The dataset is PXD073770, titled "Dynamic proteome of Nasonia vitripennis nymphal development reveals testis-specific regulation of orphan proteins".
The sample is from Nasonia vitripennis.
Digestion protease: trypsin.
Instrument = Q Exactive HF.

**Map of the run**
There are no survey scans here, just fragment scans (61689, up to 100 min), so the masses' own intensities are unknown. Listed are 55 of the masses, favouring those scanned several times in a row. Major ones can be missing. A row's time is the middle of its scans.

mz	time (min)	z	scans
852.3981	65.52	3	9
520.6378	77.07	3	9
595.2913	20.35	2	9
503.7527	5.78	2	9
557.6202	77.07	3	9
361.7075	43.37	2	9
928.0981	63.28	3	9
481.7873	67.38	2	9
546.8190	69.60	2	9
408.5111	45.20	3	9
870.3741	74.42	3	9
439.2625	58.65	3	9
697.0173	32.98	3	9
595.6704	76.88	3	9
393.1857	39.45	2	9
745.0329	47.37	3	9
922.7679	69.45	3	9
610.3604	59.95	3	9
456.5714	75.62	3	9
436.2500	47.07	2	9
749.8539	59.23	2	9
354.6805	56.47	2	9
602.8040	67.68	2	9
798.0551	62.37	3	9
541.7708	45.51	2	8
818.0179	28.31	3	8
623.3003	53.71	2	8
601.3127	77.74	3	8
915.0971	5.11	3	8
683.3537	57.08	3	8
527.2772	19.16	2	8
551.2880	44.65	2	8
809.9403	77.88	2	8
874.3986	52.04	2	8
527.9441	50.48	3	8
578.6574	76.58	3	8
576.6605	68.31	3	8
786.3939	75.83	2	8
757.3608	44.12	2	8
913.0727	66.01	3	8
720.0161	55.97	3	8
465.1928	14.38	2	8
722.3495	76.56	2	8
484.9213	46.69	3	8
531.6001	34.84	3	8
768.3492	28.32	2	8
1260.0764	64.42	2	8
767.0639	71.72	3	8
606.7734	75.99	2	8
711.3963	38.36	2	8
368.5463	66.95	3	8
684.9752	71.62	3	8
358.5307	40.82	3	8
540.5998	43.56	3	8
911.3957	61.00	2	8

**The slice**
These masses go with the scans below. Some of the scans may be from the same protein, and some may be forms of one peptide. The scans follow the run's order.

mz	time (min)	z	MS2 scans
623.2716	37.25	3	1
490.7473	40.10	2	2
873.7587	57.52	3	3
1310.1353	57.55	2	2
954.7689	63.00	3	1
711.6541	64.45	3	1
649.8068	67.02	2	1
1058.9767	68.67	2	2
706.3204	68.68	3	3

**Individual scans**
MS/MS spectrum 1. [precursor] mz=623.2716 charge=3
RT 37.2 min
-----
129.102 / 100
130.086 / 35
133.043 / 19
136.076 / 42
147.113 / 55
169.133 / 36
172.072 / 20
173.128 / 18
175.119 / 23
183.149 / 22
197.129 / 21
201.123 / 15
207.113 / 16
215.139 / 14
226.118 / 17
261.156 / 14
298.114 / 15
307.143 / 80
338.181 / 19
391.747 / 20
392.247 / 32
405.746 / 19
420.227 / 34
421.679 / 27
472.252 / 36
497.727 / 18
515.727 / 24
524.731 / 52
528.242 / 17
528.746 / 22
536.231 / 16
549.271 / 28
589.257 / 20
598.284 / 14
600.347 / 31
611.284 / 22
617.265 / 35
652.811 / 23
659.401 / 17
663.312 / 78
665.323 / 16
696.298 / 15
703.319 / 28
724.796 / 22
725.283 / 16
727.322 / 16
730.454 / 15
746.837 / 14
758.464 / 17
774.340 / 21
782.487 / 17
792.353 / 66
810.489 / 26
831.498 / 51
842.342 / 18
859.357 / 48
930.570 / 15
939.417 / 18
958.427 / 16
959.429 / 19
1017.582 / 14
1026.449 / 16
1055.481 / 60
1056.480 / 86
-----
ID: [-17.0265]-QDDKKEDSFENEIC[+57.0215]K
ID confidence: 99%
Could also be: none
From: Chitin-binding type-2 domain-containing protein (100120933, A0A7M7QHH9)
Matched peaks:
129.102	y1-H2O
130.086	y1-NH3
133.043	immonium C(cam)
147.113	y1
307.143	y2
420.227	y3
421.679	b7 2+
549.271	y4
598.284	b5
617.265	parent-H2O 3+
663.312	y5
724.796	b12 2+
727.322	b6
774.340	y6-H2O
792.353	y6
842.342	b7
939.417	y7
1026.449	y8
Likely co-fragmented peptide: RSLDKPLPVYNDEYR (3+, m/z 622.32): y1 175.119, y2 338.181, b4 472.252, b5 600.347, y5 696.298, y6 859.357, y7 958.427, y8 1055.481

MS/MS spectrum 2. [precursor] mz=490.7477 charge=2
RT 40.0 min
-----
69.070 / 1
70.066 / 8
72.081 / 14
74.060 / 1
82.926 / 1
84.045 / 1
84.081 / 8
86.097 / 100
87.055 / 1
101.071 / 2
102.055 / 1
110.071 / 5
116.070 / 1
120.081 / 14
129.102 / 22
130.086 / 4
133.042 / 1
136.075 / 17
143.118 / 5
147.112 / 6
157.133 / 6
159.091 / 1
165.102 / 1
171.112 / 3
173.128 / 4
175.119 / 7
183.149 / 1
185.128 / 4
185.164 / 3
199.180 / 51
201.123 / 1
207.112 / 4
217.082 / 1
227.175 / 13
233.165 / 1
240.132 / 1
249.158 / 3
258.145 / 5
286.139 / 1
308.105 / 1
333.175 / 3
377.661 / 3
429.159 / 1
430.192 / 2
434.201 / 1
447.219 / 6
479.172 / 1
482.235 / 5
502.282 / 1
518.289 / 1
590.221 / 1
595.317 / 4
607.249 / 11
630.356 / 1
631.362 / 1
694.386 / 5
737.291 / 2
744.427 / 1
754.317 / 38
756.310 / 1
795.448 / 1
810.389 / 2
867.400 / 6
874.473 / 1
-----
ID: LLFC[+57.0215]NGEK
ID confidence: 99%
Could also be: none
From: Chitin-binding type-2 domain-containing protein (100120933, A0A7M7QHH9)
Matched peaks:
84.045	immonium E-H2O
84.081	immonium K-NH3
86.097	immonium L/I
87.055	immonium N
102.055	immonium E
120.081	immonium F
129.102	y1-H2O
130.086	y1-NH3
133.042	immonium C(cam)
147.112	y1
199.180	a2
227.175	b2
258.145	y2-H2O
308.105	int(FC[+57.0215])
333.175	y3
377.661	y6 2+
430.192	y4-NH3
434.201	y7 2+
447.219	y4
479.172	int(FC[+57.0215]NG)
482.235	parent-NH3 2+
590.221	y5-NH3
607.249	y5
737.291	y6-NH3
754.317	y6
867.400	y7

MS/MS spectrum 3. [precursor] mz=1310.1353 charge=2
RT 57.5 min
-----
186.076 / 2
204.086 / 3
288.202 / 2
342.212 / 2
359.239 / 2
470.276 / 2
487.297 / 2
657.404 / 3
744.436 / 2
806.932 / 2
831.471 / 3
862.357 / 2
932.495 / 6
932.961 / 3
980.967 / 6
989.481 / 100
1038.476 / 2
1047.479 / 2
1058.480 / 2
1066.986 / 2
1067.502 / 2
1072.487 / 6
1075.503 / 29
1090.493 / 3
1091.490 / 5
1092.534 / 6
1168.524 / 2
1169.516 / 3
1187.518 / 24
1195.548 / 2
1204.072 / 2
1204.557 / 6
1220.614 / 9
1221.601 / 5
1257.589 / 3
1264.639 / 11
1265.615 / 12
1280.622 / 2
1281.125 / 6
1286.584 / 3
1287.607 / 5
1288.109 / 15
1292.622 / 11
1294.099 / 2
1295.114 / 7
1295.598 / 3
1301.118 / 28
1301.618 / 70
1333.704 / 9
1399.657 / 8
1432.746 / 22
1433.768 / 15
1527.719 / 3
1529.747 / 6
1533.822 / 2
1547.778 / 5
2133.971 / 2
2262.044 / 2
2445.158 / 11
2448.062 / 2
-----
ID: LVAGEGDNC[+57.0215]RDVIQC[+57.0215]TSSGLQAIR
ID confidence: 99%
Could also be: none
From: Chitin-binding type-2 domain-containing protein (100120933, A0A7M7QHH9)
Matched peaks:
288.202	y2
342.212	y3-NH3
359.239	y3
470.276	y4-NH3
487.297	y4
657.404	y6
744.436	y7
831.471	y8
980.967	y17-NH3 2+
989.481	y17 2+
1038.476	y18-NH3 2+
1058.480	b20-NH3 2+
1066.986	b20 2+
1072.487	b10
1075.503	y19 2+
1092.534	y10
1168.524	y21 2+
1169.516	b11-H2O
1187.518	b11
1195.548	y22-NH3 2+
1204.072	y22 2+
1220.614	y11
1286.584	b12
1301.118	parent-H2O 2+
1301.618	parent-NH3 2+
1333.704	y12
1399.657	b13
1432.746	y13
1527.719	b14
1529.747	y14-H2O
1547.778	y14
2262.044	y20-NH3
2445.158	b23

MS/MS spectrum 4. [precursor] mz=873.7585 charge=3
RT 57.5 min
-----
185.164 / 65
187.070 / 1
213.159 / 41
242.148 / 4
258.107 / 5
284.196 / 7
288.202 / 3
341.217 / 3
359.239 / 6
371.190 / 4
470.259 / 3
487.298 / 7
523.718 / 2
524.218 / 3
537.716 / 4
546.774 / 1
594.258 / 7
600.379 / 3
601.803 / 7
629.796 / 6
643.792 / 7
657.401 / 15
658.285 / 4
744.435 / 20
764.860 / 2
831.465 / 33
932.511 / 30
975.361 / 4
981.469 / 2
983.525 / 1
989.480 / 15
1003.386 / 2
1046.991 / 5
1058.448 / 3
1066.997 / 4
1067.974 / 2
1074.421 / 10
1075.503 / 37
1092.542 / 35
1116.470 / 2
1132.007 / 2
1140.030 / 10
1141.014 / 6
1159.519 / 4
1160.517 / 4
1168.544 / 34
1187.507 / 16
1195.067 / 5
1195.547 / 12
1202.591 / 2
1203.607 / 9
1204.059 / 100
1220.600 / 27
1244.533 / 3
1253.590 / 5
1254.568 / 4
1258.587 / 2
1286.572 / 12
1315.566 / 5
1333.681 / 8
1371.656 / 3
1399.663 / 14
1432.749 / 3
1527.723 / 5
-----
The same neutral mass as scan 3, at another charge and at about the same time. The peaks in common include scan 3's y10, y11, y12, y13, y17 2+, y19 2+, y21 2+ and y22 2+.
ID: LVAGEGDNC[+57.0215]RDVIQC[+57.0215]TSSGLQAIR
ID confidence: 99%
Could also be: none
From: Chitin-binding type-2 domain-containing protein (100120933, A0A7M7QHH9)
Matched peaks:
185.164	a2
187.070	int(GE)
213.159	b2
242.148	int(IQ)
258.107	int(AGE)
284.196	b3
288.202	y2
341.217	b4
359.239	y3
470.259	b5
487.298	y4
546.774	y10 2+
594.258	b11 2+
600.379	y5
601.803	y11-H2O 2+
643.792	b12 2+
657.401	y6
744.435	y7
831.465	y8
932.511	y9
989.480	y17 2+
1046.991	y18 2+
1075.503	y19 2+
1092.542	y10
1140.030	y20 2+
1159.519	y21-H2O 2+
1168.544	y21 2+
1187.507	b11
1195.547	y22-NH3 2+
1202.591	y11-H2O
1204.059	y22 2+
1220.600	y11
1253.590	y23 2+
1258.587	a12
1286.572	b12
1333.681	y12
1371.656	a13
1399.663	b13
1432.749	y13
1527.723	b14

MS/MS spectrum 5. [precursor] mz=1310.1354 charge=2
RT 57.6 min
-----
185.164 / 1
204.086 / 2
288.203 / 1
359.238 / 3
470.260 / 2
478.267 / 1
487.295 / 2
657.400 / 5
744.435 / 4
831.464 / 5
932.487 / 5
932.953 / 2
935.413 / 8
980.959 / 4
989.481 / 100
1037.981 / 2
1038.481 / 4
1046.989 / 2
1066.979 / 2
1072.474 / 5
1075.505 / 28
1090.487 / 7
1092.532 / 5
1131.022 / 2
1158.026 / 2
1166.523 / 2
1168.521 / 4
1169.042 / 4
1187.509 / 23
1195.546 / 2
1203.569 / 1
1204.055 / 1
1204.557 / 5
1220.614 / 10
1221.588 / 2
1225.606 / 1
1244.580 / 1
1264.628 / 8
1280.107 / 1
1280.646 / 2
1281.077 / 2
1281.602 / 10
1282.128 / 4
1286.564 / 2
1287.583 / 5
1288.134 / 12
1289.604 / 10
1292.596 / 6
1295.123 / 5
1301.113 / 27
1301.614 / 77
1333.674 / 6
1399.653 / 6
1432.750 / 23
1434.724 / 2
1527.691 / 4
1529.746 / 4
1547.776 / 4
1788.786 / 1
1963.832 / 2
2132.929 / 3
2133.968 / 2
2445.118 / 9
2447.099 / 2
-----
Same precursor as scan 3 and at about the same time. Recurring here: that scan's y10, y11, y13, y14, y17 2+, y19 2+, y21 2+ and y22 2+.
ID: LVAGEGDNC[+57.0215]RDVIQC[+57.0215]TSSGLQAIR
ID confidence: 99%
Could also be: none
From: Chitin-binding type-2 domain-containing protein (100120933, A0A7M7QHH9)
Matched peaks:
185.164	a2
288.203	y2
359.238	y3
470.260	b5
487.295	y4
657.400	y6
744.435	y7
831.464	y8
980.959	y17-NH3 2+
989.481	y17 2+
1037.981	y18-H2O 2+
1038.481	y18-NH3 2+
1046.989	y18 2+
1066.979	b20 2+
1072.474	b10
1075.505	y19 2+
1092.532	y10
1131.022	b21 2+
1158.026	b22-NH3 2+
1166.523	b22 2+
1168.521	y21 2+
1187.509	b11
1195.546	y22-NH3 2+
1203.569	y11-NH3
1204.055	y22 2+
1220.614	y11
1244.580	y23-H2O 2+
1286.564	b12
1301.113	parent-H2O 2+
1301.614	parent-NH3 2+
1333.674	y12
1399.653	b13
1432.750	y13
1527.691	b14
1529.746	y14-H2O
1547.776	y14
1788.786	b16
2132.929	b20
2445.118	b23

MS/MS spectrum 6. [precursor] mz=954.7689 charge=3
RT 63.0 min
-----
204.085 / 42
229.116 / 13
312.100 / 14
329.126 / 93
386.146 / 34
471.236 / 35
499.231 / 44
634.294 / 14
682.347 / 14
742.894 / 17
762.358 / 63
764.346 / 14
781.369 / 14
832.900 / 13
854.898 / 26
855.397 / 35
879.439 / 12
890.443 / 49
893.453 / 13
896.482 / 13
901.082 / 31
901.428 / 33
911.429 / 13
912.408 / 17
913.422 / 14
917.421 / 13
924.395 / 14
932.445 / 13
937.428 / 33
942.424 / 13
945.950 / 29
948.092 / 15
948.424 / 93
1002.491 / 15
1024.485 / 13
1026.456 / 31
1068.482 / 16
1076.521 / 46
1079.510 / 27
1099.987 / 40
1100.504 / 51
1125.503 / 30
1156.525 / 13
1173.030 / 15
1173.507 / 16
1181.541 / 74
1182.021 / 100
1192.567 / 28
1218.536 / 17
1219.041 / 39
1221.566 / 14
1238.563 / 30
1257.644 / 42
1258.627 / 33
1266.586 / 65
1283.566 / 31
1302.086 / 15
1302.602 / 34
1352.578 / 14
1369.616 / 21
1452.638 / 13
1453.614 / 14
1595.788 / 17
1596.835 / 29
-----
ID: C[+57.0215]PAGLYFDIDKQTC[+57.0215]DWKGAVNNC[+57.0215]K at M+2
ID confidence: 99%
Could also be: none
From: Chitin-binding type-2 domain-containing protein (100120933, A0A7M7QHH9)
Matched peaks:
229.116	int(DI)
329.126	b3
386.146	b4
471.236	a5
499.231	b5
634.294	y5
762.358	y7
854.898	y14 2+
855.397	y14 2+ 13C
890.443	y8
912.408	y15 2+
924.395	b8
948.092	parent-H2O 3+
948.424	parent-NH3 3+
1026.456	y17 2+
1076.521	y9
1099.987	y18 2+
1173.030	y19-NH3 2+
1181.541	y19 2+
1266.586	y21 2+
1302.086	y22 2+
1452.638	y12

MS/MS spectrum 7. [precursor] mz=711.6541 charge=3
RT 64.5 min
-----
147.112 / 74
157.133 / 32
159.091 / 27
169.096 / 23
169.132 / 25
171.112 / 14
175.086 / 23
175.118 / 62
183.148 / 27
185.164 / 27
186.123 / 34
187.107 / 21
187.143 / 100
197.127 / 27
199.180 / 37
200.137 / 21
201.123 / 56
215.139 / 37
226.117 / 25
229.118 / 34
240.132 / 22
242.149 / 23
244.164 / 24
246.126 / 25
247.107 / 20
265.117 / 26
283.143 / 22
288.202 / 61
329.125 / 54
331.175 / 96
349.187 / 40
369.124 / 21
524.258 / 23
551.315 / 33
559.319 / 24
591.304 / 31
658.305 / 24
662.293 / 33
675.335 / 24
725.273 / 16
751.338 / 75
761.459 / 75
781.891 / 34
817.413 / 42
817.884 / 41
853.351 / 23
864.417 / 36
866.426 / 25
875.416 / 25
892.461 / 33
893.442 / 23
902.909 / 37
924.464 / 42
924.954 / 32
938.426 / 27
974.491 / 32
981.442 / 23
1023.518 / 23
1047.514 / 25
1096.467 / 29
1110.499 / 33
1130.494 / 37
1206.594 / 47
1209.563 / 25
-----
ID: C[+57.0215]PAGLYFDIDKQTC[+57.0215]DW[+15.9949]K
ID confidence: 90%
Could also be: none
From: Chitin-binding type-2 domain-containing protein (100120933, A0A7M7QHH9)
Matched peaks:
147.112	y1
159.091	immonium W
329.125	b3
331.175	y2-H2O
349.187	y2
658.305	y16 3+
662.293	b6
853.351	y6
902.909	y14 2+
938.426	y15 2+
981.442	y7
1096.467	y8
1209.563	y9

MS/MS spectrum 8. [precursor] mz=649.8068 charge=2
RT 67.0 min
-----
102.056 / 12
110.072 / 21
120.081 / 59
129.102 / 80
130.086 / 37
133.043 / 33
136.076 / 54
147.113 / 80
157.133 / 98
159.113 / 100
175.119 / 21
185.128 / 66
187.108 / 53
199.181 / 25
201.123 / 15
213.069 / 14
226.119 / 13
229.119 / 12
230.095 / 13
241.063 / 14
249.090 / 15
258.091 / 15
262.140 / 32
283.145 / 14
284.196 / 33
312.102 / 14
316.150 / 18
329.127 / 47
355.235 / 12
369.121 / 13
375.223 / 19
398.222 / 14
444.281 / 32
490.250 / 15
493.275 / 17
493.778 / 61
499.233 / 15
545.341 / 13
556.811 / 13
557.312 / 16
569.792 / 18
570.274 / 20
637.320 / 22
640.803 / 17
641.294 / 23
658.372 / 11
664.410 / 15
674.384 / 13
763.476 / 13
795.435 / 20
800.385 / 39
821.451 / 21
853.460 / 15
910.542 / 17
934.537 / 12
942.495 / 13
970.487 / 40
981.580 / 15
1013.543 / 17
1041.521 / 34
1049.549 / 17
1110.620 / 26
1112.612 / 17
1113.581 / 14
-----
Relative to scan 7, the neutral mass is about 834.34 Da lighter. The peaks in common include that scan's b3 and y1. Shifted by that mass: scan 7's y9 to 375.223 (y3 here).
ID: C[+57.0215]PAGLYFDIDK
ID confidence: 99%
Could also be: none
From: Chitin-binding type-2 domain-containing protein (100120933, A0A7M7QHH9)
Matched peaks:
120.081	immonium F
129.102	y1-H2O
130.086	y1-NH3
133.043	a1
136.076	immonium Y
147.113	y1
226.119	int(PAG)
230.095	a2
258.091	b2
262.140	y2
329.127	b3
375.223	y3
490.250	y4
499.233	b5
569.792	y10 2+
637.320	y5
640.803	parent-H2O 2+
641.294	parent-NH3 2+
800.385	y6
970.487	y8
1041.521	y9

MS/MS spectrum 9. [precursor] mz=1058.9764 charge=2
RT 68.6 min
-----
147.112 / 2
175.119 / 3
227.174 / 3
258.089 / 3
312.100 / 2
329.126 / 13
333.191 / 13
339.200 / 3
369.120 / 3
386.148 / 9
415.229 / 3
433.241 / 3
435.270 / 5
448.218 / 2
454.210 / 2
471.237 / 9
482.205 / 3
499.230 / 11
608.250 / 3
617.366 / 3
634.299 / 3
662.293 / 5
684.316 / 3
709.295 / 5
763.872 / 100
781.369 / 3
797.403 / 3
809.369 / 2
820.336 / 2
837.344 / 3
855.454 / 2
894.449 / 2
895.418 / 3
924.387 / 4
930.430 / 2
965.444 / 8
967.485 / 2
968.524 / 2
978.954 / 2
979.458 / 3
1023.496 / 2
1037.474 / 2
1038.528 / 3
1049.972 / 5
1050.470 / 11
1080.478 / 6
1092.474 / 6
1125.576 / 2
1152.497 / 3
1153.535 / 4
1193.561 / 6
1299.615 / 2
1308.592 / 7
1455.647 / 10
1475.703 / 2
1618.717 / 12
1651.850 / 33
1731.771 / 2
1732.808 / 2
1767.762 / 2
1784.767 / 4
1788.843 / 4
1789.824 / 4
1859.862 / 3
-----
Against scan 7, the neutral mass is about 16.00 Da lighter. The peaks in common include that scan's b3, b6 and y1. Moved by the same mass: that scan's y2 to 333.191, y6 to 837.344, y7 to 965.444, y8 to 1080.478, y9 to 1193.561.
ID: C[+57.0215]PAGLYFDIDKQTC[+57.0215]DWK
ID confidence: 99%
Could also be: none
From: Chitin-binding type-2 domain-containing protein (100120933, A0A7M7QHH9)
Matched peaks:
147.112	y1
258.089	b2
329.126	b3
333.191	y2
339.200	int(PAGL)
386.148	b4
448.218	y3
471.237	a5
499.230	b5
608.250	y4
634.299	a6
662.293	b6
709.295	y5
781.369	a7
809.369	b7
820.336	y6-NH3
837.344	y6
924.387	b8
930.430	y15 2+
965.444	y7
978.954	y16 2+
979.458	y16 2+ 13C
1037.474	b9
1049.972	parent-H2O 2+
1050.470	parent-NH3 2+
1080.478	y8
1152.497	b10
1193.561	y9
1308.592	y10
1455.647	y11
1618.717	y12
1784.767	b15
1788.843	y14
1859.862	y15

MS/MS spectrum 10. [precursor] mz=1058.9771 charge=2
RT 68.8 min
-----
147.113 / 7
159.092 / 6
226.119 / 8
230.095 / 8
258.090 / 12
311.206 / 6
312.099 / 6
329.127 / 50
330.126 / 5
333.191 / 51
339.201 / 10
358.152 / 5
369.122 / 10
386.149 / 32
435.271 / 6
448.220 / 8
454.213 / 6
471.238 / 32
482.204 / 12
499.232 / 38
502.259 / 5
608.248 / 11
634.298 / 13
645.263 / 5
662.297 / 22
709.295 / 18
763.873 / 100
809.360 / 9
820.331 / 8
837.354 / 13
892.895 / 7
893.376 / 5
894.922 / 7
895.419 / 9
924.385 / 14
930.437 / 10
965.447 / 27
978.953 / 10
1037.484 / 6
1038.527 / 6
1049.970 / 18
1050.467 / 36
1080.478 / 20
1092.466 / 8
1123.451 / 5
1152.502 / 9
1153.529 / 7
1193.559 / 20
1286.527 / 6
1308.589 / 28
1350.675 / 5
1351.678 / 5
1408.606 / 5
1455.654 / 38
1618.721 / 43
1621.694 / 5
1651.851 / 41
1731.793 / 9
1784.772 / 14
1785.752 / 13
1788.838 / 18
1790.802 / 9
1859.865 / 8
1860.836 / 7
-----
The same precursor as scan 9 and at about the same time. Recurring here: that scan's y9, y10, y11, y12, y14, y15, y15 2+ and y16 2+.
ID: C[+57.0215]PAGLYFDIDKQTC[+57.0215]DWK
ID confidence: 99%
Could also be: none
From: Chitin-binding type-2 domain-containing protein (100120933, A0A7M7QHH9)
Matched peaks:
147.113	y1
159.092	immonium W
226.119	int(PAG)
230.095	a2
258.090	b2
329.127	b3
333.191	y2
339.201	int(PAGL)
358.152	a4
386.149	b4
448.220	y3
471.238	a5
499.232	b5
608.248	y4
634.298	a6
662.297	b6
709.295	y5
809.360	b7
820.331	y6-NH3
837.354	y6
892.895	b15 2+
894.922	y14 2+
895.419	y14 2+ 13C
924.385	b8
930.437	y15 2+
965.447	y7
978.953	y16 2+
1037.484	b9
1049.970	parent-H2O 2+
1050.467	parent-NH3 2+
1080.478	y8
1152.502	b10
1193.559	y9
1308.589	y10
1455.654	y11
1618.721	y12
1731.793	y13
1784.772	b15
1788.838	y14
1859.865	y15

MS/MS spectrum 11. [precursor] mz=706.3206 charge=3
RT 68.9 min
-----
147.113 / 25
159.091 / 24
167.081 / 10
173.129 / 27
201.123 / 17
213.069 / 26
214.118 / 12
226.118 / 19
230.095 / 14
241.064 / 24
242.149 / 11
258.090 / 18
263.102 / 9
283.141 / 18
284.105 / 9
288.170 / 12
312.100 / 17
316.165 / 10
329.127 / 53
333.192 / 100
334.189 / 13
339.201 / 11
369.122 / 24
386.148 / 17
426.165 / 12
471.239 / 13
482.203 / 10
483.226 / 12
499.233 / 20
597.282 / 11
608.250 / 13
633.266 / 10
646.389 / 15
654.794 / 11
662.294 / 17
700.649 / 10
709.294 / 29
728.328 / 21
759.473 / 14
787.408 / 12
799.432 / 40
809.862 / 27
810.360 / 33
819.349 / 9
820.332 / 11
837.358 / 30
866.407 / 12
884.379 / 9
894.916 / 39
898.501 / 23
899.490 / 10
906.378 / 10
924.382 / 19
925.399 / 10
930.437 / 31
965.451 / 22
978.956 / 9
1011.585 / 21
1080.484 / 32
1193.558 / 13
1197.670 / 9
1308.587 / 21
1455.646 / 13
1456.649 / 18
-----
Same neutral mass as scan 10, in a different charge state and at about the same time. The peaks in common include scan 10's y7, y8, y9, y10, y11, y14 2+, y15 2+ and y16 2+.
ID: C[+57.0215]PAGLYFDIDKQTC[+57.0215]DWK
ID confidence: 99%
Could also be: none
From: Chitin-binding type-2 domain-containing protein (100120933, A0A7M7QHH9)
Matched peaks:
147.113	y1
159.091	immonium W
226.118	int(PAG)
230.095	a2
242.149	int(AGL)
258.090	b2
263.102	int(FD)
316.165	y2-NH3
329.127	b3
333.192	y2
339.201	int(PAGL)
386.148	b4
426.165	int(YFD)
471.239	a5
483.226	y7 2+
499.233	b5
597.282	y9 2+
608.250	y4
654.794	y10 2+
662.294	b6
700.649	parent-NH3 3+
709.294	y5
728.328	y11 2+
809.862	y12 2+
810.360	y12 2+ 13C
819.349	y6-H2O
820.332	y6-NH3
837.358	y6
866.407	y13 2+
884.379	b15-NH3 2+
894.916	y14 2+
906.378	b8-H2O
924.382	b8
930.437	y15 2+
965.451	y7
978.956	y16 2+
1080.484	y8
1193.558	y9
1308.587	y10
1455.646	y11
1456.649	y11 13C

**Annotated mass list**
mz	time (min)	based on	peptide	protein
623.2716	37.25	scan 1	[-17.0265]-QDDKKEDSFENEIC[+57.0215]K	Chitin-binding type-2 domain-containing protein (A0A7M7QHH9)
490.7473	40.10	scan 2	LLFC[+57.0215]NGEK	Chitin-binding type-2 domain-containing protein (A0A7M7QHH9)
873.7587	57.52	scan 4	LVAGEGDNC[+57.0215]RDVIQC[+57.0215]TSSGLQAIR	Chitin-binding type-2 domain-containing protein (A0A7M7QHH9)
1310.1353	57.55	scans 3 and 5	LVAGEGDNC[+57.0215]RDVIQC[+57.0215]TSSGLQAIR	Chitin-binding type-2 domain-containing protein (A0A7M7QHH9)
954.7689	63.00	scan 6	C[+57.0215]PAGLYFDIDKQTC[+57.0215]DWKGAVNNC[+57.0215]K at M+2	Chitin-binding type-2 domain-containing protein (A0A7M7QHH9)
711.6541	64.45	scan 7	C[+57.0215]PAGLYFDIDKQTC[+57.0215]DW[+15.9949]K	Chitin-binding type-2 domain-containing protein (A0A7M7QHH9)
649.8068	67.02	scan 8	C[+57.0215]PAGLYFDIDK	Chitin-binding type-2 domain-containing protein (A0A7M7QHH9)
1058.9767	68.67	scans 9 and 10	C[+57.0215]PAGLYFDIDKQTC[+57.0215]DWK	Chitin-binding type-2 domain-containing protein (A0A7M7QHH9)
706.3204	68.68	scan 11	C[+57.0215]PAGLYFDIDKQTC[+57.0215]DWK	Chitin-binding type-2 domain-containing protein (A0A7M7QHH9)

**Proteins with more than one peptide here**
- Scans 1, 2, 3, 4, 5, 6, 7, 8, 9, 10 and 11: 6 peptides of Chitin-binding type-2 domain-containing protein (100120933, A0A7M7QHH9). These scans cover residues 34-48, 58-105 and 140-147 of its 541 residues.